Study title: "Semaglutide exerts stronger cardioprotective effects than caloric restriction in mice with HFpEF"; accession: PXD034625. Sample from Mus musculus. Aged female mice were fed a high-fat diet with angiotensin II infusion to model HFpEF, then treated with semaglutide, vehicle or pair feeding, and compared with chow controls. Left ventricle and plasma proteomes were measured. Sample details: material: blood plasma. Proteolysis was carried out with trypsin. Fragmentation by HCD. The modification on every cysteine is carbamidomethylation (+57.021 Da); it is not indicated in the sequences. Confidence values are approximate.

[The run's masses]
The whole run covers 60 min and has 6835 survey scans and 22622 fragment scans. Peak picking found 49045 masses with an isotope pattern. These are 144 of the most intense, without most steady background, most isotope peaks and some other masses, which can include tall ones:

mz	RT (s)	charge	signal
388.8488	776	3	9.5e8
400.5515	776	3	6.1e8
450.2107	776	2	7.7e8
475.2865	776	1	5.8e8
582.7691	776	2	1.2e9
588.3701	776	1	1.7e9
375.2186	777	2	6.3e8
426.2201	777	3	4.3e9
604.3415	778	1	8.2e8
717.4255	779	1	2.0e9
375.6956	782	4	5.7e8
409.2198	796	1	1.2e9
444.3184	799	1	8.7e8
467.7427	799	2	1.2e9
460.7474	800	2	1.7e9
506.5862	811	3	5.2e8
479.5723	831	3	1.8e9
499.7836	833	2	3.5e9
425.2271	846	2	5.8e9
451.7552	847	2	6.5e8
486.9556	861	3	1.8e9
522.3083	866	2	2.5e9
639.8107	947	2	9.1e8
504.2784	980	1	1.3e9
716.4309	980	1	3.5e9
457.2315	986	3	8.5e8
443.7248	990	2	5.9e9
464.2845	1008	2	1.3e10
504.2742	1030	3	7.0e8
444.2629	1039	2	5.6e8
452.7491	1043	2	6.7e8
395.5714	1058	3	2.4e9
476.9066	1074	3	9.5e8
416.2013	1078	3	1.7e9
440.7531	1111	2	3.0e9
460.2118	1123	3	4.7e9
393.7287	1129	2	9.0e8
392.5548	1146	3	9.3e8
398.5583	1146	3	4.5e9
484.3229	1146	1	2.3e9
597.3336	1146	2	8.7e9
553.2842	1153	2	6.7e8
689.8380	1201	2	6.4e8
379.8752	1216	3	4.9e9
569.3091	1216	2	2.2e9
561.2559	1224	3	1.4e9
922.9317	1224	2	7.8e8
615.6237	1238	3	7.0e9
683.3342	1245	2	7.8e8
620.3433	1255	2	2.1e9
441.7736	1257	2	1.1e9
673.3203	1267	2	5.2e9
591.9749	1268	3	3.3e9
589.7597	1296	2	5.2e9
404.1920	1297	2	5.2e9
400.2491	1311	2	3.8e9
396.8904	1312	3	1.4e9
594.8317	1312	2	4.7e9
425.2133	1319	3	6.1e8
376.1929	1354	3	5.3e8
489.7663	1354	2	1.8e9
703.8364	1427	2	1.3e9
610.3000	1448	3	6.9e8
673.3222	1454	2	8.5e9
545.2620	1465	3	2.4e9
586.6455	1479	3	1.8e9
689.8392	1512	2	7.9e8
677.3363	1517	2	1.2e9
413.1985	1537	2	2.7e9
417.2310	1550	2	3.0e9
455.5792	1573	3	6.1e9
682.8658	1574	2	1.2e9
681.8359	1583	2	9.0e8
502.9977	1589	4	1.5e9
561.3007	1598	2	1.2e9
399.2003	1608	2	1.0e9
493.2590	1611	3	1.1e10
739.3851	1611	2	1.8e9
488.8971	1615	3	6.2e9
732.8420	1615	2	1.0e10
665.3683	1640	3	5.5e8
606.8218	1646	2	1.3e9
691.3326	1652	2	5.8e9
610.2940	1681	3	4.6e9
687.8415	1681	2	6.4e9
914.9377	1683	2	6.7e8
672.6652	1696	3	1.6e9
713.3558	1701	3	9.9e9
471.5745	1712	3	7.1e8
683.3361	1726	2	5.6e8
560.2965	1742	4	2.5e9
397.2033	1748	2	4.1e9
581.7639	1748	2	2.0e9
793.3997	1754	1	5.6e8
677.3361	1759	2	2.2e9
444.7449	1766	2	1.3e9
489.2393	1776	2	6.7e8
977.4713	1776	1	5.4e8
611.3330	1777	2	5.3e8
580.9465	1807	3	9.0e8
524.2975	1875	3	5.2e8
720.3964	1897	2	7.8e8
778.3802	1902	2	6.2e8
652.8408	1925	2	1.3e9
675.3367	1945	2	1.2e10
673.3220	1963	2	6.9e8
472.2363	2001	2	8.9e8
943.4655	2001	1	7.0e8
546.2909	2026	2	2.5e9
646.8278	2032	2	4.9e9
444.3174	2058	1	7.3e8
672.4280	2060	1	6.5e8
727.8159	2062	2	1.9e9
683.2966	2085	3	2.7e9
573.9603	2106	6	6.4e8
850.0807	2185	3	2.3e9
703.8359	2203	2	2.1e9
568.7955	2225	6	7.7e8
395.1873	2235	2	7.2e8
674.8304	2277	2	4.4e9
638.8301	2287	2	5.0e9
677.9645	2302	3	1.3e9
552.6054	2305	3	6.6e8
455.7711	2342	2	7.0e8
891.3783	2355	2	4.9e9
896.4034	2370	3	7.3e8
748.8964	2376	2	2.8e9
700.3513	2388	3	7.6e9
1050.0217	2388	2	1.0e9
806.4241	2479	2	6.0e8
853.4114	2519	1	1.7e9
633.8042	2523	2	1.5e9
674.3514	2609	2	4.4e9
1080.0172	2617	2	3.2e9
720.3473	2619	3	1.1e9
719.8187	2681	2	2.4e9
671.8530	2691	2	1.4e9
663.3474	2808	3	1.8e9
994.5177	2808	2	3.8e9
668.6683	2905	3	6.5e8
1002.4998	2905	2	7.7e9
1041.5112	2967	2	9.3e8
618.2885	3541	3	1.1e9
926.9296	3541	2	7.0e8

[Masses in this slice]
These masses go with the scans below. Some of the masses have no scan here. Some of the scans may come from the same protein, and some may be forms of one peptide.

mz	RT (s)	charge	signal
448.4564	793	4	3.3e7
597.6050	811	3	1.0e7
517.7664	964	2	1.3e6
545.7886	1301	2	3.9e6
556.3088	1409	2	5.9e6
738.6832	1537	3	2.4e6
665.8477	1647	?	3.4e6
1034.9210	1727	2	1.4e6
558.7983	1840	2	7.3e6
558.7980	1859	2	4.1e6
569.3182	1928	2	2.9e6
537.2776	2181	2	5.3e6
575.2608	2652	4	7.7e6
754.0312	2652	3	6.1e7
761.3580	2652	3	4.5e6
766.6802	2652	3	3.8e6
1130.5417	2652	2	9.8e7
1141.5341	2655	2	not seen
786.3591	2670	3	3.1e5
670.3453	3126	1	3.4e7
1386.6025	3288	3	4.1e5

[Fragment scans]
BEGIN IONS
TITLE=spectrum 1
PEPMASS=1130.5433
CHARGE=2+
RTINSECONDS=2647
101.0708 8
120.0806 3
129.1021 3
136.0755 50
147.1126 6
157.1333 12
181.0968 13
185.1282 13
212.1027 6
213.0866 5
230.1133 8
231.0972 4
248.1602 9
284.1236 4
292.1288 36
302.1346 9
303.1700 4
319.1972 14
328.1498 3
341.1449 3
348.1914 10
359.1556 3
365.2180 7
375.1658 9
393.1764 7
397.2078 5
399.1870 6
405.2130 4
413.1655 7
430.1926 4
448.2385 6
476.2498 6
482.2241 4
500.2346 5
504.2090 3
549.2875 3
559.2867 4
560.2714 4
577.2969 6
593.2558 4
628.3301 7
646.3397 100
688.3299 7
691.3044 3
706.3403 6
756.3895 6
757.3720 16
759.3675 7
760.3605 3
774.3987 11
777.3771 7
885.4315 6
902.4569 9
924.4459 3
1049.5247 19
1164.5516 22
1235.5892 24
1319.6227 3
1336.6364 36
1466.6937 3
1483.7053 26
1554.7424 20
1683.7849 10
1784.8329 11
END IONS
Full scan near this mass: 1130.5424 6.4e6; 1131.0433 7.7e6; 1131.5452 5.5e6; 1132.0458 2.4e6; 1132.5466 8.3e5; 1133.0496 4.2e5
Annotated peaks: 101.0708 -> imm(Q), 120.0806 -> imm(F), 129.1021 -> y1-H2O, 136.0755 -> imm(Y), 147.1126 -> y1, 157.1333 -> a2, 185.1282 -> b2, 212.1027 -> int(QT-H2O), 213.0866 -> int(TE-H2O), 230.1133 -> int(QT), 231.0972 -> int(TE), 248.1602 -> y2, 284.1236 -> int(TEA-H2O), 292.1288 -> int(YQ), 302.1346 -> int(TEA), 319.1972 -> y3, 328.1498 -> int(PTE), 341.1449 -> int(QTE-H2O), 348.1914 -> b3, 359.1556 -> int(QTE), 375.1658 -> int(YQT-H2O), 393.1764 -> int(YQT), 399.1870 -> int(PTEA), 405.2130 -> int(LYQ), 430.1926 -> int(QTEA), 448.2385 -> y4, 476.2498 -> b4, 500.2346 -> int(PTEAT), 549.2875 -> y5, 559.2867 -> b5-H2O, 560.2714 -> b5-NH3, 577.2969 -> b5, 628.3301 -> y6-H2O, 646.3397 -> y6, 688.3299 -> b6-H2O, 706.3403 -> b6, 756.3895 -> y7-H2O, 757.3720 -> y7-NH3, 759.3675 -> b7-H2O, 774.3987 -> y7, 777.3771 -> b7, 885.4315 -> y8-NH3, 902.4569 -> y8, 924.4459 -> b8, 1049.5247 -> y9, 1164.5516 -> y10, 1235.5892 -> y11, 1336.6364 -> y12, 1483.7053 -> y13, 1554.7424 -> y14, 1683.7849 -> y15, 1784.8329 -> y16
Possible peptides:
- ALYQTEAFTADFQQPTEATK: 0.99

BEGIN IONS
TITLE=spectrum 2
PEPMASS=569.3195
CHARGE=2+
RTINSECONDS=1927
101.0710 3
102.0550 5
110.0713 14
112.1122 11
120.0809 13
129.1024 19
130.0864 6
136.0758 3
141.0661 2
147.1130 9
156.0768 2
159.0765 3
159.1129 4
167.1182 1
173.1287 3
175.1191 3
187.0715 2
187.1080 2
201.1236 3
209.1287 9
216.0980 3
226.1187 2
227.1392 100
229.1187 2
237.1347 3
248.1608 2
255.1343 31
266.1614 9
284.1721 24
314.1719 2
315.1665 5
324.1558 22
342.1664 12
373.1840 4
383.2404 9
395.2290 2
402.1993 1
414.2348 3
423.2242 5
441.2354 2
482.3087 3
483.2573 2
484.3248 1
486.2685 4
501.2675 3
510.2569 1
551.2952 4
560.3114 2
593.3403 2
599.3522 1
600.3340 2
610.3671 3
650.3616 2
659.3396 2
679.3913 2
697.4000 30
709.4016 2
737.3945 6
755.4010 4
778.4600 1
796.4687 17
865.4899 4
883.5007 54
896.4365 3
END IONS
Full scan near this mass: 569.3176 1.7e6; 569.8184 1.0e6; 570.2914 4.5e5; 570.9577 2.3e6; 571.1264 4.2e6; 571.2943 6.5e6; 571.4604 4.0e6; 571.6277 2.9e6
Annotated peaks: 101.0710 -> imm(Q), 110.0713 -> imm(H), 129.1024 -> y1-H2O, 130.0864 -> y1-NH3, 147.1130 -> y1, 159.1129 -> int(SV-CO), 173.1287 -> int(LS-CO), 187.1080 -> int(SV), 201.1236 -> int(LS), 216.0980 -> int(SQ), 227.1392 -> a2, 237.1347 -> int(VH), 255.1343 -> b2, 266.1614 -> y2-H2O, 284.1721 -> y2, 314.1719 -> a3, 315.1665 -> int(VSQ), 324.1558 -> b3-H2O, 342.1664 -> b3, 383.2404 -> y3, 402.1993 -> int(SVSQ), 414.2348 -> int(VSQV), 423.2242 -> b4-H2O, 441.2354 -> b4, 482.3087 -> y4, 510.2569 -> b5-H2O, 560.3114 -> precursor-H2O^2+, 593.3403 -> y5-NH3, 610.3671 -> y5, 679.3913 -> y6-H2O, 697.4000 -> y6, 755.4010 -> b7, 778.4600 -> y7-H2O, 796.4687 -> y7, 865.4899 -> y8-H2O, 883.5007 -> y8
Possible peptides:
- (+26)-DLSVSQVVHK: 0.85

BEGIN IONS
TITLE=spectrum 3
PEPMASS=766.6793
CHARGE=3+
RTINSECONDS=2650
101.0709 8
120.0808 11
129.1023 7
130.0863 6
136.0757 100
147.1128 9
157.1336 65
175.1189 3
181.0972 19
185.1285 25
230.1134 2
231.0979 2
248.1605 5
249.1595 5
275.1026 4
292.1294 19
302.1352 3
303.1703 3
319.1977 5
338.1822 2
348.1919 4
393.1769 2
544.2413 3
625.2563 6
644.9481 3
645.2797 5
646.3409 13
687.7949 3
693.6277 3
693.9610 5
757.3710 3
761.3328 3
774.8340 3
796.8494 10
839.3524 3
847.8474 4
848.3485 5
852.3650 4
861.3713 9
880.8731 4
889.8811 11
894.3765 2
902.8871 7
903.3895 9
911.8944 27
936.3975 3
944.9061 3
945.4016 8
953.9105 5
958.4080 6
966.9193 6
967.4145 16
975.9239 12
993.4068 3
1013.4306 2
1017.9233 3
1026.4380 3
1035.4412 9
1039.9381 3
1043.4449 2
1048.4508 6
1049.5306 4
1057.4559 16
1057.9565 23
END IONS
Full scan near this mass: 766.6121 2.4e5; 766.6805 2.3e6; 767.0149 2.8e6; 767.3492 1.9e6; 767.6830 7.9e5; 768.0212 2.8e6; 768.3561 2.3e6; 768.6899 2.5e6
Against scan 1, this peptide measures about 37.94 Da heavier. Recurring here: that scan's b2, b3, y1, y2, y3, y6 and y9.
Annotated peaks: 101.0709 -> imm(Q), 120.0808 -> imm(F), 129.1023 -> y1-H2O, 130.0863 -> y1-NH3, 136.0757 -> imm(Y), 147.1128 -> y1, 157.1336 -> a2, 185.1285 -> b2, 230.1134 -> int(QT), 231.0979 -> int(TE), 248.1605 -> y2, 292.1294 -> int(YQ), 302.1352 -> int(TEA), 319.1977 -> y3, 348.1919 -> b3, 393.1769 -> int(YQT), 646.3409 -> y6, 687.7949 -> y12^2+, 757.3710 -> y7-NH3, 761.3328 -> y13^2+, 796.8494 -> y14^2+, 852.3650 -> y15-H2O^2+, 861.3713 -> y15^2+, 902.8871 -> y16-H2O^2+, 903.3895 -> y16-NH3^2+, 911.8944 -> y16^2+, 966.9193 -> y17-H2O^2+, 967.4145 -> y17-NH3^2+, 975.9239 -> y17^2+, 1048.4508 -> y18-H2O^2+, 1049.5306 -> y9, 1057.4559 -> y18^2+, 1057.9565 -> y18^2+ isotope
Possible peptides:
- ALYQTEAFTADFQQPTEATK plus a calcium ion in place of two protons (+37.947 Da), site not determined: 0.90

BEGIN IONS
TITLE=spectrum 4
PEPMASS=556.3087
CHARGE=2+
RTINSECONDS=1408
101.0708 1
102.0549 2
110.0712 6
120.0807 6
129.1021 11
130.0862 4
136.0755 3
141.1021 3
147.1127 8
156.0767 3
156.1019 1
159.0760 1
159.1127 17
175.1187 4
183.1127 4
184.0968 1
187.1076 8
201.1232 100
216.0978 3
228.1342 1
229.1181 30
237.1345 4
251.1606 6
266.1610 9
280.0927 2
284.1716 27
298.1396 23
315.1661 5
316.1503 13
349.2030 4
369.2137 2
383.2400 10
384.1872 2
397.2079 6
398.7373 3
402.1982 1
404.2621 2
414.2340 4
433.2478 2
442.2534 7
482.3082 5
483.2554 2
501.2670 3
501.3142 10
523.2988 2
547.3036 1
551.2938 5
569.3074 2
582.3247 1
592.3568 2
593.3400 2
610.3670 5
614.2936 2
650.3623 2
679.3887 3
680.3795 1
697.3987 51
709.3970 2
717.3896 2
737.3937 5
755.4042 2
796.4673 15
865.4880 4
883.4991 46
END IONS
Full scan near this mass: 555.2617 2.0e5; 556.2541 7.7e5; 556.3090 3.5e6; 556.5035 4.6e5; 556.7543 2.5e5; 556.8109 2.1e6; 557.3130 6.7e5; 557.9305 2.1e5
Against scan 2, the neutral mass is about 26.02 Da lighter. Recurring here: scan 2's y1, y2, y3, y4, y5, y6, y7 and y8. Shifted by that mass: scan 2's b2 to 229.1181, b3 to 316.1503.
Annotated peaks: 101.0708 -> imm(Q), 110.0712 -> imm(H), 129.1021 -> y1-H2O, 130.0862 -> y1-NH3, 147.1127 -> y1, 159.1127 -> int(SV-CO), 187.1076 -> int(SV), 201.1232 -> a2, 216.0978 -> int(SQ), 228.1342 -> int(QV), 229.1181 -> b2, 237.1345 -> int(VH), 266.1610 -> y2-H2O, 284.1716 -> y2, 298.1396 -> b3-H2O, 315.1661 -> int(VSQ), 316.1503 -> b3, 349.2030 -> y6^2+, 383.2400 -> y3, 397.2079 -> b4-H2O, 398.7373 -> y7^2+, 402.1982 -> int(SVSQ), 414.2340 -> int(VSQV), 433.2478 -> y8-H2O^2+, 442.2534 -> y8^2+, 482.3082 -> y4, 483.2554 -> b9^2+, 547.3036 -> precursor-H2O^2+, 593.3400 -> y5-NH3, 610.3670 -> y5, 679.3887 -> y6-H2O, 697.3987 -> y6, 796.4673 -> y7, 865.4880 -> y8-H2O, 883.4991 -> y8
Possible peptides:
- DLSVSQVVHK: 0.99

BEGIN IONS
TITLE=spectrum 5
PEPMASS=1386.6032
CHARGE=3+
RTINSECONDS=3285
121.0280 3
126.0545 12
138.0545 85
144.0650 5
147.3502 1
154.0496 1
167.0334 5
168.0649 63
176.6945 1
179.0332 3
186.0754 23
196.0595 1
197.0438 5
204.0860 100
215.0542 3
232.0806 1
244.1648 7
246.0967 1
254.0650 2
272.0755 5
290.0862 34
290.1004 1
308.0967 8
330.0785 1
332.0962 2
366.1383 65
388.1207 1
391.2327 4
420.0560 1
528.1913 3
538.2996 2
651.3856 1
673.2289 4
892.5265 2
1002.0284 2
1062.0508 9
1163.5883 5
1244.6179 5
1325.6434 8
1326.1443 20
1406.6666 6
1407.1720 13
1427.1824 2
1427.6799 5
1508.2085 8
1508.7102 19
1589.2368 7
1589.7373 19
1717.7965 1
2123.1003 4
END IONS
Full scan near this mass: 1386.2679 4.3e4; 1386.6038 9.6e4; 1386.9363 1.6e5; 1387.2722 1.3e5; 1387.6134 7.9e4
Annotated peaks: 138.0545 -> HexNAc fragment, 144.0650 -> HexNAc fragment, 168.0649 -> HexNAc-2H2O, 186.0754 -> HexNAc-H2O, 204.0860 -> HexNAc, 244.1648 -> y2, 290.0862 -> NeuGc-H2O, 308.0967 -> NeuGc, 366.1383 -> HexHexNAc, 391.2327 -> y3, 528.1913 -> Hex2HexNAc, 538.2996 -> y4, 651.3856 -> y5, 892.5265 -> y7, 1062.0508 -> Y1^2+, 1163.5883 -> Y2^2+, 1244.6179 -> Y3^2+, 1325.6434 -> Y4^2+, 1326.1443 -> Y4^2+ isotope, 1406.6666 -> Y5^2+, 1407.1720 -> Y5^2+ isotope, 2123.1003 -> Y1
Possible peptides:
- VREAN(HexNAc4Hex5NeuGc2)LTEDQILFFPK selected as M+1: 0.90

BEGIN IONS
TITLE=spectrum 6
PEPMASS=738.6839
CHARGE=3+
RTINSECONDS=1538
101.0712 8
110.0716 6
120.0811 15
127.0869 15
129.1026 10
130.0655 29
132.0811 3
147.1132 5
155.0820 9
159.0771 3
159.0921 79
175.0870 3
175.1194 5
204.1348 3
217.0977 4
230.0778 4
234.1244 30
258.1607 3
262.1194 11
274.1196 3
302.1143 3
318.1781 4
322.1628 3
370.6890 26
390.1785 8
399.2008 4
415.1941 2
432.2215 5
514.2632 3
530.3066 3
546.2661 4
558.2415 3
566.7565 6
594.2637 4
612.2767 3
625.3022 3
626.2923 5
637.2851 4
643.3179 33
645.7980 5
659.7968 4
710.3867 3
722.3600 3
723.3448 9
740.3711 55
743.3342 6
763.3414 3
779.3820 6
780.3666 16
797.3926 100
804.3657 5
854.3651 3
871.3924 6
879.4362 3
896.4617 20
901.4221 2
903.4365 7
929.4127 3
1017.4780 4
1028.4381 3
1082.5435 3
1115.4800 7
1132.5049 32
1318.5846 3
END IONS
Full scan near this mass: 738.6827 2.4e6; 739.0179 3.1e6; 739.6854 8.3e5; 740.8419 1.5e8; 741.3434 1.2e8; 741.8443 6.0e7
Annotated peaks: 101.0712 -> imm(Q), 120.0811 -> imm(F), 127.0869 -> int(GP-CO), 129.1026 -> y1-H2O, 147.1132 -> y1, 155.0820 -> int(GP), 159.0921 -> imm(W), 204.1348 -> y2, 230.0778 -> int(ND), 234.1244 -> a2, 262.1194 -> b2, 274.1196 -> int(DW-CO), 302.1143 -> int(DW), 318.1781 -> y3, 322.1628 -> y6^2+, 370.6890 -> y7^2+, 390.1785 -> b3, 399.2008 -> y8^2+, 415.1941 -> y4-NH3, 432.2215 -> y4, 546.2661 -> y5, 558.2415 -> b10-NH3^2+, 566.7565 -> b10^2+, 594.2637 -> int(PPNNNG), 626.2923 -> y6-NH3, 643.3179 -> y6, 659.7968 -> b11^2+, 723.3448 -> y7-NH3, 740.3711 -> y7, 780.3666 -> y8-NH3, 797.3926 -> y8, 804.3657 -> b7, 879.4362 -> y9-NH3, 896.4617 -> y9, 903.4365 -> b8, 1017.4780 -> b9, 1082.5435 -> y10, 1115.4800 -> b10-NH3, 1132.5049 -> b10, 1318.5846 -> b11
Possible peptides:
- NFQNGKDVNDWVGPPNNNGK: 0.99

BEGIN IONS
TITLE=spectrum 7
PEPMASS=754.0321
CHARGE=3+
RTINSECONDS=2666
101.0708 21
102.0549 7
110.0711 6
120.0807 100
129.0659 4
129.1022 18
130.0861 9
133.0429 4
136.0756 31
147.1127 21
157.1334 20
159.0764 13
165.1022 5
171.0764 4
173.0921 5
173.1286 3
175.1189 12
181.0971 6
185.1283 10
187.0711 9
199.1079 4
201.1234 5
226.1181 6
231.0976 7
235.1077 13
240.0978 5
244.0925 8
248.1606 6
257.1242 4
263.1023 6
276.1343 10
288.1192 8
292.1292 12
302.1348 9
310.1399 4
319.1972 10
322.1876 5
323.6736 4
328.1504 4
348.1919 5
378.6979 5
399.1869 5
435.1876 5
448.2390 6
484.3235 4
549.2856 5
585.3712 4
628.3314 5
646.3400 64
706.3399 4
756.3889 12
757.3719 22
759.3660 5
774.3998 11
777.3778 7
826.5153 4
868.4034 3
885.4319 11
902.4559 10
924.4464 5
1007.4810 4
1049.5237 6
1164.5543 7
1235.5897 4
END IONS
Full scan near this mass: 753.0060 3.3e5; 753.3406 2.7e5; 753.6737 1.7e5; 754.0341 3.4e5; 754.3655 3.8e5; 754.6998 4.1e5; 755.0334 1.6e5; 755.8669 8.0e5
Same neutral mass as scan 1, at another charge and at about the same time. Recurring here: that scan's y4, y5, y6, y7, y8, y9, y10 and y11.
Annotated peaks: 101.0708 -> imm(Q), 102.0549 -> imm(E), 120.0807 -> imm(F), 129.1022 -> y1-H2O, 130.0861 -> y1-NH3, 136.0756 -> imm(Y), 147.1127 -> y1, 157.1334 -> a2, 159.0764 -> int(AD-CO), 173.0921 -> int(TA), 181.0971 -> int(PT-H2O), 185.1283 -> b2, 187.0711 -> int(AD), 199.1079 -> int(PT), 226.1181 -> int(QP), 231.0976 -> int(TE), 235.1077 -> int(DF-CO), 248.1606 -> y2, 257.1242 -> int(QQ), 263.1023 -> int(DF), 276.1343 -> int(FQ), 288.1192 -> int(TAD), 292.1292 -> int(YQ), 302.1348 -> int(TEA), 310.1399 -> int(PTE-H2O), 319.1972 -> y3, 323.6736 -> y6^2+, 328.1504 -> int(PTE), 348.1919 -> b3, 378.6979 -> y7-H2O^2+, 399.1869 -> int(PTEA), 435.1876 -> int(FTAD), 448.2390 -> y4, 549.2856 -> y5, 628.3314 -> y6-H2O, 646.3400 -> y6, 706.3399 -> b6, 756.3889 -> y7-H2O, 757.3719 -> y7-NH3, 759.3660 -> b7-H2O, 774.3998 -> y7, 777.3778 -> b7, 885.4319 -> y8-NH3, 902.4559 -> y8, 924.4464 -> b8, 1007.4810 -> b9-H2O, 1049.5237 -> y9, 1164.5543 -> y10, 1235.5897 -> y11
Possible peptides:
- ALYQTEAFTADFQQPTEATK: 0.99

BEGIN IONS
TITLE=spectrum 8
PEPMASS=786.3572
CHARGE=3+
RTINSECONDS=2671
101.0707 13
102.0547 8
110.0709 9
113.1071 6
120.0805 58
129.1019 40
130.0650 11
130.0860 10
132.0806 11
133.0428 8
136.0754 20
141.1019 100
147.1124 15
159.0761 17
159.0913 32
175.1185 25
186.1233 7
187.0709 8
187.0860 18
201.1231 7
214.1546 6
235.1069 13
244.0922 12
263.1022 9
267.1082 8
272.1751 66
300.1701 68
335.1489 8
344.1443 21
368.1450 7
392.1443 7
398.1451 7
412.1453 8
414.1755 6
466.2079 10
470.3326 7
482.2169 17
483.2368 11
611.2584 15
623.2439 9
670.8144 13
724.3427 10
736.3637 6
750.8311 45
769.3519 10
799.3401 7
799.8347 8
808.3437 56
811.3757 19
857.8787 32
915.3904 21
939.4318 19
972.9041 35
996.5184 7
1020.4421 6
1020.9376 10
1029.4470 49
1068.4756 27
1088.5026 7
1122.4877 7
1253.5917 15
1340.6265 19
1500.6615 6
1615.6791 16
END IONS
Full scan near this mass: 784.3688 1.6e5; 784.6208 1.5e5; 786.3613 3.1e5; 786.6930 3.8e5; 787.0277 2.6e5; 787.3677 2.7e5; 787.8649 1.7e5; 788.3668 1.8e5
Annotated peaks: 101.0707 -> imm(Q), 102.0547 -> imm(E), 120.0805 -> imm(F), 133.0428 -> imm(C(cam)), 159.0913 -> imm(W), 175.1185 -> y1, 186.1233 -> int(GK), 201.1231 -> int(SL), 272.1751 -> a2, 300.1701 -> b2, 335.1489 -> y2, 344.1443 -> int(LDD), 482.2169 -> y3, 611.2584 -> y4, 670.8144 -> y11^2+, 724.3427 -> y5, 750.8311 -> y12^2+, 799.3401 -> y13-H2O^2+, 799.8347 -> y13-NH3^2+, 808.3437 -> y13^2+, 811.3757 -> y6, 857.8787 -> y14^2+, 915.3904 -> y15^2+, 939.4318 -> y7, 972.9041 -> y16^2+, 1020.4421 -> y17-H2O^2+, 1020.9376 -> y17-NH3^2+, 1029.4470 -> y17^2+, 1068.4756 -> y8, 1122.4877 -> y18^2+, 1253.5917 -> y10, 1340.6265 -> y11, 1500.6615 -> y12, 1615.6791 -> y13
Possible peptides:
- IWLDDVN(deam)CSGKEQSLEFCR: 0.99

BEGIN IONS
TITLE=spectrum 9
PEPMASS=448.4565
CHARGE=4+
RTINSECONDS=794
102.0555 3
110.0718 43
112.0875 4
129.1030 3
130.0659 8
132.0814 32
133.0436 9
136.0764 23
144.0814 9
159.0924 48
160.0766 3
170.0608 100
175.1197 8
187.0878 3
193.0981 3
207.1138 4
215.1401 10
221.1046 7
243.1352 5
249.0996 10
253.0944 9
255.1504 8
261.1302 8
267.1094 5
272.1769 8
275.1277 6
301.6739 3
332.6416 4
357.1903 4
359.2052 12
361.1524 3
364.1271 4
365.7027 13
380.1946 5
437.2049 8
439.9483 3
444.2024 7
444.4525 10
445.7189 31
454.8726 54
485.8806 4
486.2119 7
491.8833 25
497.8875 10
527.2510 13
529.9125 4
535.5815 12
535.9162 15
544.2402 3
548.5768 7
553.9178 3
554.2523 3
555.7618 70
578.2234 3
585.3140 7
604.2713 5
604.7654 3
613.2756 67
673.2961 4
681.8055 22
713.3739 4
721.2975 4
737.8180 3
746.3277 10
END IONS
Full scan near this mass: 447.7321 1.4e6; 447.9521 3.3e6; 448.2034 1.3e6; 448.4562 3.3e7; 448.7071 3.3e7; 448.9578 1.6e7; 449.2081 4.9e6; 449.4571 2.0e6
Annotated peaks: 102.0555 -> imm(E), 110.0718 -> imm(H), 112.0875 -> imm(R-NH3), 133.0436 -> imm(C(cam)), 136.0764 -> imm(Y), 159.0924 -> imm(W), 175.1197 -> y1, 215.1401 -> int(IE-CO), 243.1352 -> int(IE), 249.0996 -> int(EH-H2O), 253.0944 -> int(HN(deam)), 267.1094 -> int(EH), 272.1769 -> a2, 301.6739 -> y5^2+, 332.6416 -> b5-NH3^2+, 357.1903 -> y6-NH3^2+, 359.2052 -> y3, 361.1524 -> b6-NH3^2+, 365.7027 -> y6^2+, 380.1946 -> int(IEH), 437.2049 -> y7-NH3^2+, 444.2024 -> precursor-NH3^4+, 444.4525 -> precursor-NH3^4+ isotope, 445.7189 -> y7^2+, 454.8726 -> y11^3+, 497.8875 -> y12^3+, 527.2510 -> y8^2+, 535.5815 -> y13^3+, 535.9162 -> y13^3+ isotope, 555.7618 -> y9^2+, 585.3140 -> y5-NH3, 604.2713 -> y10-H2O^2+, 604.7654 -> y10-NH3^2+, 613.2756 -> y10^2+, 673.2961 -> y11-NH3^2+, 681.8055 -> y11^2+, 713.3739 -> y6-NH3, 721.2975 -> b6-NH3, 737.8180 -> y12-NH3^2+, 746.3277 -> y12^2+
Possible peptides:
- WIEHN(deam)GYCQSRPSR: 0.99

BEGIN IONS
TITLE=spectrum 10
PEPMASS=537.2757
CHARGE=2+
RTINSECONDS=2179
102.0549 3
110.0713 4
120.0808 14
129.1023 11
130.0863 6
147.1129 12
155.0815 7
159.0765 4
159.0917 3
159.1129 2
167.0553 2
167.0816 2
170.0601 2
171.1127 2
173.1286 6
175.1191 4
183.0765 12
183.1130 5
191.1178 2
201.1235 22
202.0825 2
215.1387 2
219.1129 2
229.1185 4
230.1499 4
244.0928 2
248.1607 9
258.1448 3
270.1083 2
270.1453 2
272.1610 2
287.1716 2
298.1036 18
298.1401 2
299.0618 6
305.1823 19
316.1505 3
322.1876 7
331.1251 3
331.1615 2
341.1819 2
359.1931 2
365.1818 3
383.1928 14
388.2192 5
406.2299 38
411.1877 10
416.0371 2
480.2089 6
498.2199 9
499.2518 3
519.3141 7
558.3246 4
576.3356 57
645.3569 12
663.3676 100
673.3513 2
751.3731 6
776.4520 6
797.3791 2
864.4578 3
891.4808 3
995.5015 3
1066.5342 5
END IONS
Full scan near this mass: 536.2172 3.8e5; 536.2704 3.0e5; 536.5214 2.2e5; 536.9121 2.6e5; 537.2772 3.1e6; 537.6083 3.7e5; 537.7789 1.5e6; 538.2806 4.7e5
Annotated peaks: 129.1023 -> y1-H2O, 130.0863 -> y1-NH3, 147.1129 -> y1, 155.0815 -> a2, 159.0765 -> int(TG), 171.1127 -> int(GI), 173.1286 -> int(LS-CO), 183.0765 -> b2, 183.1130 -> int(LS-H2O), 201.1235 -> int(LS), 215.1387 -> int(IT), 229.1185 -> int(DL), 230.1499 -> y2-H2O, 248.1607 -> y2, 258.1448 -> int(LSG), 270.1083 -> a3, 272.1610 -> int(GIT), 287.1716 -> y3-H2O, 298.1036 -> b3, 298.1401 -> int(DLS-H2O), 305.1823 -> y3, 316.1505 -> int(DLS), 359.1931 -> int(SGIT), 383.1928 -> a4, 388.2192 -> y4-H2O, 406.2299 -> y4, 411.1877 -> b4, 480.2089 -> b5-H2O, 498.2199 -> b5, 519.3141 -> y5, 558.3246 -> y6-H2O, 576.3356 -> y6, 645.3569 -> y7-H2O, 663.3676 -> y7, 776.4520 -> y8, 891.4808 -> y9
Possible peptides:
- (pyro)-QADLSGITGTK: 0.99

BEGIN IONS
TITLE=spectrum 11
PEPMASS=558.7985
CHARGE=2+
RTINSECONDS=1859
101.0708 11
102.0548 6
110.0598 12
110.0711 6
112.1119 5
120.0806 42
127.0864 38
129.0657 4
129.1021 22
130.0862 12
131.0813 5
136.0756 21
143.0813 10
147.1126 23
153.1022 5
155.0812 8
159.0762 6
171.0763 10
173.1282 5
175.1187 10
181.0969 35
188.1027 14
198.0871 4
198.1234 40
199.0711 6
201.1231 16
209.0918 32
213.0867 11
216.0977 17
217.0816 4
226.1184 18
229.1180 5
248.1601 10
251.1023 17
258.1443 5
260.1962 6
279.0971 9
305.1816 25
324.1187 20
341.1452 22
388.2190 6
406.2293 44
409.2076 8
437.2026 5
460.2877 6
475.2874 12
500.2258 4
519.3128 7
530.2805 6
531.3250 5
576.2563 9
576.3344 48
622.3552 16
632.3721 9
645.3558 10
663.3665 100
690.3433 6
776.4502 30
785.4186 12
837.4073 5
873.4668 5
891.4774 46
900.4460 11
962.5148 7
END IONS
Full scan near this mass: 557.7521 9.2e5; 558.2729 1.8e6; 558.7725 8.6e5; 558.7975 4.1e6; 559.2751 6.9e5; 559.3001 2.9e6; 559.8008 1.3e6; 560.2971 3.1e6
Against scan 10, this peptide measures about 43.05 Da heavier. The peaks in common include that scan's y2, y3, y4, y5, y6, y7, y8 and y9. Moved by the same mass: that scan's b2 to 226.1184, b3 to 341.1452.
Annotated peaks: 101.0708 -> imm(Q), 127.0864 -> a1, 129.1021 -> y1-H2O, 130.0862 -> y1-NH3, 131.0813 -> int(TG-CO), 147.1126 -> y1, 155.0812 -> b1, 159.0762 -> int(TG), 173.1282 -> int(LS-CO), 198.1234 -> a2, 201.1231 -> int(LS), 209.0918 -> b2-NH3, 226.1184 -> b2, 229.1180 -> int(DL), 248.1601 -> y2, 258.1443 -> int(LSG), 305.1816 -> y3, 324.1187 -> b3-NH3, 341.1452 -> b3, 388.2190 -> y4-H2O, 406.2293 -> y4, 437.2026 -> b4-NH3, 519.3128 -> y5, 576.3344 -> y6, 645.3558 -> y7-H2O, 663.3665 -> y7, 776.4502 -> y8, 873.4668 -> y9-H2O, 891.4774 -> y9, 962.5148 -> y10
Possible peptides:
- (+26)-QADLSGITGTK: 0.85

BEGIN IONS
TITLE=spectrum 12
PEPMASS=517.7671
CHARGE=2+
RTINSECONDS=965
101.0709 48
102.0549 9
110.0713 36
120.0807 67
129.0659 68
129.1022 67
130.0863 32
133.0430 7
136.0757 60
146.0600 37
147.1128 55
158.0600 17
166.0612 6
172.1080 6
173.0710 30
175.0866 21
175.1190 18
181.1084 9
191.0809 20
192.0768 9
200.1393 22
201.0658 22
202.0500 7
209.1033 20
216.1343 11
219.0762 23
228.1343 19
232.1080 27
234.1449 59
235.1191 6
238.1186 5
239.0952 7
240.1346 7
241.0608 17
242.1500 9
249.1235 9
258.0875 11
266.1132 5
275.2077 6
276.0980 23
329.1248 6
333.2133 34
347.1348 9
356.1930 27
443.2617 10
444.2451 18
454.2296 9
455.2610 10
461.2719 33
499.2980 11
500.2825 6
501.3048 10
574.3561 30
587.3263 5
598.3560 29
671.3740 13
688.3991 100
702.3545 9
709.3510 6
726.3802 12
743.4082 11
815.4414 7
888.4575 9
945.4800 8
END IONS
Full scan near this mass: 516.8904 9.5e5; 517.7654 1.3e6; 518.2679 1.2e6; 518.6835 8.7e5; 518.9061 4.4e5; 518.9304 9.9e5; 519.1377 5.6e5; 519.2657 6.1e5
Annotated peaks: 101.0709 -> a2, 129.0659 -> b2, 129.1022 -> y1-H2O, 130.0863 -> y1-NH3, 147.1128 -> y1, 216.1343 -> y2-H2O, 234.1449 -> y2, 329.1248 -> b3-H2O, 333.2133 -> y3, 347.1348 -> b3, 356.1930 -> int(NLQ), 443.2617 -> y4-H2O, 444.2451 -> y4-NH3, 455.2610 -> int(NLQV), 461.2719 -> y4, 574.3561 -> y5, 671.3740 -> y6-NH3, 688.3991 -> y6, 888.4575 -> y7-H2O, 945.4800 -> y8-H2O
Possible peptides:
- AGW(diox)NLQVSK: 0.90

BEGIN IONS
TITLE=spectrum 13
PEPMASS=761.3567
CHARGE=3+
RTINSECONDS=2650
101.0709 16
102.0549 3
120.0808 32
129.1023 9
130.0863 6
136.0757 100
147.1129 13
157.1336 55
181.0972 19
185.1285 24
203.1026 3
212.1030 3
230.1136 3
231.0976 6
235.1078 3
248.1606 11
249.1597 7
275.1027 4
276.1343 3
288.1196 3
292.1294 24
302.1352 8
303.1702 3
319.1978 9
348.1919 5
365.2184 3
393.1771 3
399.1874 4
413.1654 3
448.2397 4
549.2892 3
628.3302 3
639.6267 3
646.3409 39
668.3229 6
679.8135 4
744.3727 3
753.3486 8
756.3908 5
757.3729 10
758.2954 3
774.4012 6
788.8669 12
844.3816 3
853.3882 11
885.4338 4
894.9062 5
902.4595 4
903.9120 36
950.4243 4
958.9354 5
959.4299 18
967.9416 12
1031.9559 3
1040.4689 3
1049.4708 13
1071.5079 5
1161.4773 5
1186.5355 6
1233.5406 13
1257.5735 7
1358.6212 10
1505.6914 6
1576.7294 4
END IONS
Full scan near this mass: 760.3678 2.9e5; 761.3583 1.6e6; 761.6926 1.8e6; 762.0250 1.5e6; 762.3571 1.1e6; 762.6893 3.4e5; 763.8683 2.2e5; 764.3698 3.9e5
Compared with scan 7, the neutral mass is about 21.97 Da heavier. Shared peaks include that scan's y1, y2, y3, y4, y5, y6, y7 and y8. Moved by the same mass: scan 7's y10 to 1186.5355, y11 to 1257.5735.
Annotated peaks: 101.0709 -> imm(Q), 102.0549 -> imm(E), 120.0808 -> imm(F), 129.1023 -> y1-H2O, 130.0863 -> y1-NH3, 136.0757 -> imm(Y), 147.1129 -> y1, 157.1336 -> a2, 185.1285 -> b2, 203.1026 -> int(TE-CO), 212.1030 -> int(QT-H2O), 230.1136 -> int(QT), 231.0976 -> int(TE), 248.1606 -> y2, 276.1343 -> int(FQ), 292.1294 -> int(YQ), 302.1352 -> int(TEA), 319.1978 -> y3, 348.1919 -> b3, 393.1771 -> int(YQT), 399.1874 -> int(PTEA), 448.2397 -> y4, 549.2892 -> y5, 628.3302 -> y6-H2O, 646.3409 -> y6, 679.8135 -> y12^2+, 753.3486 -> y13^2+, 756.3908 -> y7-H2O, 757.3729 -> y7-NH3, 774.4012 -> y7, 788.8669 -> y14^2+, 844.3816 -> y15-H2O^2+, 853.3882 -> y15^2+, 885.4338 -> y8-NH3, 894.9062 -> y16-H2O^2+, 902.4595 -> y8, 903.9120 -> y16^2+, 958.9354 -> y17-H2O^2+, 959.4299 -> y17-NH3^2+, 967.9416 -> y17^2+, 1040.4689 -> y18-H2O^2+, 1049.4708 -> y18^2+, 1186.5355 -> y10, 1233.5406 -> b11, 1257.5735 -> y11, 1358.6212 -> y12, 1505.6914 -> y13, 1576.7294 -> y14
Possible peptides:
- ALYQTEAFTADFQQPTEATK + a sodium ion in place of a proton (+21.982 Da) (site open): 0.90

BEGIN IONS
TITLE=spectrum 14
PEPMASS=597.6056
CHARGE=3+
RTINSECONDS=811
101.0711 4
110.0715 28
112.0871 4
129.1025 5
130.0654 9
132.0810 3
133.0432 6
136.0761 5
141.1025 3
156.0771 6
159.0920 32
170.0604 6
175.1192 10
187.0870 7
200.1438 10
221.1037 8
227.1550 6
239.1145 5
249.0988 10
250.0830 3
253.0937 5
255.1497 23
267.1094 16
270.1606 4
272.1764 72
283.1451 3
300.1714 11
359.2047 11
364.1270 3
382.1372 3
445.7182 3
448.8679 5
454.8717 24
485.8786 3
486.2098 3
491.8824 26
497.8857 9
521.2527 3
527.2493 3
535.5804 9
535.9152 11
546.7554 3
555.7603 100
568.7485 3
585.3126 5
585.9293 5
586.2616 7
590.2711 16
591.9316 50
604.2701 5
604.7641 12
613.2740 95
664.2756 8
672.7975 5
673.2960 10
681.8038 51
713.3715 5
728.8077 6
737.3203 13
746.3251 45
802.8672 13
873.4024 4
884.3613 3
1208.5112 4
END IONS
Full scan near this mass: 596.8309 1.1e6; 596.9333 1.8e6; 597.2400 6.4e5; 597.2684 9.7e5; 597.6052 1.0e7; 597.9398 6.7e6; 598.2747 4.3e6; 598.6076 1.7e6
Same neutral mass as scan 9, at another charge and at about the same time. Recurring here: scan 9's y8^2+, y9^2+, y10^2+, y11^2+, y11^3+, y12^2+, y12^3+ and y13^3+.
Annotated peaks: 101.0711 -> imm(Q), 110.0715 -> imm(H), 112.0871 -> imm(R-NH3), 133.0432 -> imm(C(cam)), 136.0761 -> imm(Y), 159.0920 -> imm(W), 175.1192 -> y1, 239.1145 -> int(EH-CO), 249.0988 -> int(EH-H2O), 253.0937 -> int(HN(deam)), 267.1094 -> int(EH), 272.1764 -> a2, 300.1714 -> b2, 359.2047 -> y3, 364.1270 -> int(EHN(deam)-H2O), 382.1372 -> int(EHN(deam)), 445.7182 -> y7^2+, 454.8717 -> y11^3+, 497.8857 -> y12^3+, 527.2493 -> y8^2+, 535.5804 -> y13^3+, 535.9152 -> y13^3+ isotope, 546.7554 -> y9-H2O^2+, 555.7603 -> y9^2+, 585.3126 -> y5-NH3, 591.9316 -> precursor-NH3^3+, 604.2701 -> y10-H2O^2+, 604.7641 -> y10-NH3^2+, 613.2740 -> y10^2+, 664.2756 -> b5-NH3, 672.7975 -> y11-H2O^2+, 673.2960 -> y11-NH3^2+, 681.8038 -> y11^2+, 713.3715 -> y6-NH3, 737.3203 -> y12-H2O^2+, 746.3251 -> y12^2+, 802.8672 -> y13^2+, 873.4024 -> y7-NH3, 884.3613 -> b7-NH3, 1208.5112 -> y10-NH3
Possible peptides:
- WIEHN(deam)GYCQSRPSR: 0.99

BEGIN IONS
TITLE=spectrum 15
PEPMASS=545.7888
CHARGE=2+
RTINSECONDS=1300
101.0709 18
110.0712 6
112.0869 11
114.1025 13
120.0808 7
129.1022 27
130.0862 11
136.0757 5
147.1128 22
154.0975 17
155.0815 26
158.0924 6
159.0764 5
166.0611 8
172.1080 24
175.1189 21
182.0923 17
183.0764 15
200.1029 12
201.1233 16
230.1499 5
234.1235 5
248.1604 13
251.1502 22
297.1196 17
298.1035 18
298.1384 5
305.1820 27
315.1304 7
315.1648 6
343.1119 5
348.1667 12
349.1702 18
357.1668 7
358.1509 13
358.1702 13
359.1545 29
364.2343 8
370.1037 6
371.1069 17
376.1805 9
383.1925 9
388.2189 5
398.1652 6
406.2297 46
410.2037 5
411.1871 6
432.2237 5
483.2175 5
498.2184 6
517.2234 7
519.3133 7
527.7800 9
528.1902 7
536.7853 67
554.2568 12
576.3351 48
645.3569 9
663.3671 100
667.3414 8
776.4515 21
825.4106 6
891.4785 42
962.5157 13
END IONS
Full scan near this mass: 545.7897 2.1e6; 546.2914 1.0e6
Against scan 10, this peptide measures about 17.03 Da heavier. The peaks in common include scan 10's y2, y3, y4, y5, y6, y7, y8 and y9. Shifted by that mass: that scan's b2 to 200.1029, b3 to 315.1304.
Annotated peaks: 101.0709 -> a1, 129.1022 -> y1-H2O, 130.0862 -> y1-NH3, 147.1128 -> y1, 159.0764 -> int(TG), 172.1080 -> a2, 182.0923 -> b2-H2O, 183.0764 -> b2-NH3, 200.1029 -> b2, 201.1233 -> int(LS), 230.1499 -> y2-H2O, 248.1604 -> y2, 297.1196 -> b3-H2O, 298.1035 -> b3-NH3, 305.1820 -> y3, 315.1304 -> b3, 388.2189 -> y4-H2O, 406.2297 -> y4, 410.2037 -> b4-H2O, 411.1871 -> b4-NH3, 498.2184 -> b5-NH3, 519.3133 -> y5, 536.7853 -> precursor-H2O^2+, 554.2568 -> b6-H2O, 576.3351 -> y6, 645.3569 -> y7-H2O, 663.3671 -> y7, 667.3414 -> b7-H2O, 776.4515 -> y8, 825.4106 -> b9-H2O, 891.4785 -> y9, 962.5157 -> y10
Possible peptides:
- QADLSGITGTK: 0.99

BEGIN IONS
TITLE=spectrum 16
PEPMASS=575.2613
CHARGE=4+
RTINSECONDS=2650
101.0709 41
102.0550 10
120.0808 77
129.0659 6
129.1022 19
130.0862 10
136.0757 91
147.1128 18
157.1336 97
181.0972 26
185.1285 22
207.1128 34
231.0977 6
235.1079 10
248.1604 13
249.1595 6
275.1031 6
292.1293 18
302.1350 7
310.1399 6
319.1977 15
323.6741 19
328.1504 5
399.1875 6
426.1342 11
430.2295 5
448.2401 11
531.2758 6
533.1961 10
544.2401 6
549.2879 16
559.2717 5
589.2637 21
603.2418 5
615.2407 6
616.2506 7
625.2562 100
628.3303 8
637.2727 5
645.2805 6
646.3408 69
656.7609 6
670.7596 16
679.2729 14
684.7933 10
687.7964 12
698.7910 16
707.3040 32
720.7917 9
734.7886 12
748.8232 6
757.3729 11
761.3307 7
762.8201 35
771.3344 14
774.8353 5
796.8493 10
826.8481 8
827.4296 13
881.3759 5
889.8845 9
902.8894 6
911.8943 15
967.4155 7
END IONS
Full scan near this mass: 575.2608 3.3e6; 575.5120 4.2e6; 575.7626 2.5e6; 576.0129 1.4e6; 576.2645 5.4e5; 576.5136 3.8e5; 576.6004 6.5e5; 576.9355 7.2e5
Same neutral mass as scan 3, at another charge and at about the same time. Recurring here: scan 3's y1, y2, y3, y6, y12^2+, y13^2+, y14^2+ and y16^2+.
Annotated peaks: 101.0709 -> imm(Q), 102.0550 -> imm(E), 120.0808 -> imm(F), 129.1022 -> y1-H2O, 130.0862 -> y1-NH3, 136.0757 -> imm(Y), 147.1128 -> y1, 157.1336 -> a2, 185.1285 -> b2, 231.0977 -> int(TE), 248.1604 -> y2, 292.1293 -> int(YQ), 302.1350 -> int(TEA), 310.1399 -> int(PTE-H2O), 319.1977 -> y3, 323.6741 -> y6^2+, 328.1504 -> int(PTE), 399.1875 -> int(PTEA), 430.2295 -> y4-H2O, 448.2401 -> y4, 531.2758 -> y5-H2O, 549.2879 -> y5, 628.3303 -> y6-H2O, 637.2727 -> y11^2+, 646.3408 -> y6, 687.7964 -> y12^2+, 757.3729 -> y7-NH3, 761.3307 -> y13^2+, 796.8493 -> y14^2+, 902.8894 -> y16-H2O^2+, 911.8943 -> y16^2+, 967.4155 -> y17-NH3^2+
Possible peptides:
- ALYQTEAFTADFQQPTEATK + a calcium ion in place of two protons (+37.947 Da) (site open): 0.90

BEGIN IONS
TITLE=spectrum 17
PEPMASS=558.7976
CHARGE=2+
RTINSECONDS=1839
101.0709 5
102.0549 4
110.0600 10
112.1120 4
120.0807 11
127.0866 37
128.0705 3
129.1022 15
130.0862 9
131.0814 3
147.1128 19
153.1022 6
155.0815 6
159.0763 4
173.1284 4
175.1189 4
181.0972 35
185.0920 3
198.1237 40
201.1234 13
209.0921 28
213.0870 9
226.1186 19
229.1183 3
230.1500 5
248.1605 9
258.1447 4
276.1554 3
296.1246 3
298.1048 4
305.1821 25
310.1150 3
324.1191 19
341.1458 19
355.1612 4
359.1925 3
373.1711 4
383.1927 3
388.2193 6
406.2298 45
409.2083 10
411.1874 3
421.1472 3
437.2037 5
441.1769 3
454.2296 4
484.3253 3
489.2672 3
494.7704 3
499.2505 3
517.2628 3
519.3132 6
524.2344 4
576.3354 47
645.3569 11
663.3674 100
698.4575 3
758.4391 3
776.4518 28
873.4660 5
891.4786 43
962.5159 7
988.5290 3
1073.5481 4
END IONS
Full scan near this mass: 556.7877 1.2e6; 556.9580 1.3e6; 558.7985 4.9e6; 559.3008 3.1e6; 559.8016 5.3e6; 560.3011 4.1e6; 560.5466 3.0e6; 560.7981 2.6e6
The same precursor as scan 11 and at about the same time. Shared peaks include scan 11's y3, y4, y5, y6, y7, y8, y9 and y10.
Annotated peaks: 101.0709 -> imm(Q), 127.0866 -> a1, 129.1022 -> y1-H2O, 130.0862 -> y1-NH3, 131.0814 -> int(TG-CO), 147.1128 -> y1, 155.0815 -> b1, 159.0763 -> int(TG), 173.1284 -> int(LS-CO), 198.1237 -> a2, 201.1234 -> int(LS), 209.0921 -> b2-NH3, 226.1186 -> b2, 229.1183 -> int(DL), 230.1500 -> y2-H2O, 248.1605 -> y2, 258.1447 -> int(LSG), 305.1821 -> y3, 324.1191 -> b3-NH3, 341.1458 -> b3, 359.1925 -> int(SGIT), 373.1711 -> int(DLSG), 388.2193 -> y4-H2O, 406.2298 -> y4, 437.2037 -> b4-NH3, 454.2296 -> b4, 519.3132 -> y5, 524.2344 -> b5-NH3, 576.3354 -> y6, 645.3569 -> y7-H2O, 663.3674 -> y7, 758.4391 -> y8-H2O, 776.4518 -> y8, 873.4660 -> y9-H2O, 891.4786 -> y9, 962.5159 -> y10
Possible peptides:
- (+26)-QADLSGITGTK: 0.85

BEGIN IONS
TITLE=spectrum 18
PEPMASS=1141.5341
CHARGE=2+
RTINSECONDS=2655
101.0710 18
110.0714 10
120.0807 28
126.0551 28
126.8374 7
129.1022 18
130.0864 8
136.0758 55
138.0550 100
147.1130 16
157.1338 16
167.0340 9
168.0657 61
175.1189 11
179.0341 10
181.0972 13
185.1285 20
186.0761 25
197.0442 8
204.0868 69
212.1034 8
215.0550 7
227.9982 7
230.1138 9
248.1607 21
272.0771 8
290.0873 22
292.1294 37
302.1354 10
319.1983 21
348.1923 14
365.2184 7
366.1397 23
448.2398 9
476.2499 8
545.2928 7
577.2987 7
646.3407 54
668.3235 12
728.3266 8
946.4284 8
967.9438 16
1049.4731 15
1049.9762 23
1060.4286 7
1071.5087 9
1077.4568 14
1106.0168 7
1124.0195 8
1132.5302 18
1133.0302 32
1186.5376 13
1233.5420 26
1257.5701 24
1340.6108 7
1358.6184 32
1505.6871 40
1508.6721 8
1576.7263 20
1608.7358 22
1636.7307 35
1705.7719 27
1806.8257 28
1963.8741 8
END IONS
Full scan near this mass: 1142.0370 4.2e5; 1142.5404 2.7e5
The same neutral mass as scan 13, at another charge and at about the same time. Recurring here: that scan's y6, y10, y11, y12, y13, y14, y17^2+ and y18^2+.
Annotated peaks: 101.0710 -> imm(Q), 120.0807 -> imm(F), 129.1022 -> y1-H2O, 130.0864 -> y1-NH3, 136.0758 -> imm(Y), 147.1130 -> y1, 157.1338 -> a2, 185.1285 -> b2, 212.1034 -> int(QT-H2O), 230.1138 -> int(QT), 248.1607 -> y2, 292.1294 -> int(YQ), 302.1354 -> int(TEA), 319.1983 -> y3, 348.1923 -> b3, 448.2398 -> y4, 476.2499 -> b4, 577.2987 -> b5, 646.3407 -> y6, 967.9438 -> y17^2+, 1049.4731 -> y18^2+, 1049.9762 -> y18^2+ isotope, 1106.0168 -> y19^2+, 1132.5302 -> precursor-H2O^2+, 1133.0302 -> precursor-NH3^2+, 1186.5376 -> y10, 1233.5420 -> b11, 1257.5701 -> y11, 1340.6108 -> y12-H2O, 1358.6184 -> y12, 1505.6871 -> y13, 1508.6721 -> b13, 1576.7263 -> y14, 1608.7358 -> a14, 1636.7307 -> b14, 1705.7719 -> y15, 1806.8257 -> y16, 1963.8741 -> b17
Possible peptides:
- ALYQTEAFTADFQQPTEATK plus a sodium ion in place of a proton (+21.982 Da), site not determined: 0.90

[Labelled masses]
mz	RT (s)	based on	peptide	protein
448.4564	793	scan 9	WIEHN(deam)GYCQSRPSR	Rbp4
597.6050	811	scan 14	WIEHN(deam)GYCQSRPSR	Rbp4
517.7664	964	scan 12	AGW(diox)NLQVSK	Cd5l
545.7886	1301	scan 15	QADLSGITGTK	Serpina3m (or a close relative)
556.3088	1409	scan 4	DLSVSQVVHK	Serpina3m
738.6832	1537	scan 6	NFQNGKDVNDWVGPPNNNGK	Amy1
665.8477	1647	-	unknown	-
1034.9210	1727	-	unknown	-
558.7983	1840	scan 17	(+26)-QADLSGITGTK	Serpina3m (or a close relative)
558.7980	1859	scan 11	(+26)-QADLSGITGTK	Serpina3m (or a close relative)
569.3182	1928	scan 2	(+26)-DLSVSQVVHK	Serpina3m
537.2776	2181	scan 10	(pyro)-QADLSGITGTK	Serpina3m (or a close relative)
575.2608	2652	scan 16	ALYQTEAFTADFQQPTEATK plus a calcium ion in place of two protons (+37.947 Da), site not determined	Serpina3m
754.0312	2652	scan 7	ALYQTEAFTADFQQPTEATK	Serpina3m
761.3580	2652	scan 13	ALYQTEAFTADFQQPTEATK with a sodium ion in place of a proton (+21.982 Da); the site is not settled	Serpina3m
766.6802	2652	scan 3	ALYQTEAFTADFQQPTEATK with a calcium ion in place of two protons (+37.947 Da); the site is not settled	Serpina3m
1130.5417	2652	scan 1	ALYQTEAFTADFQQPTEATK	Serpina3m
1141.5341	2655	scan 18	ALYQTEAFTADFQQPTEATK, carrying a sodium ion in place of a proton (+21.982 Da) at an undetermined site	Serpina3m
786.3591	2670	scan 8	IWLDDVN(deam)CSGKEQSLEFCR	Cd5l
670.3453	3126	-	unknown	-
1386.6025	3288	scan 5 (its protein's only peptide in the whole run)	VREAN(HexNAc4Hex5NeuGc2)LTEDQILFFPK selected as M+1	C8g (rests on one peptide)

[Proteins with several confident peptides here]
- Scans 1, 2, 3, 4, 7, 10, 11, 13, 15, 16, 17 and 18: 3 peptides of Serine protease inhibitor A3M (Serpina3m, Q03734). These scans cover residues 157-176 and 338-358 of its 418 residues. 1 of the peptides could also come from a close relative.
- Scans 8 and 12: 2 peptides of CD5 antigen-like (Cd5l, Q9QWK4). These scans cover residues 168-176 and 310-328 of its 352 residues.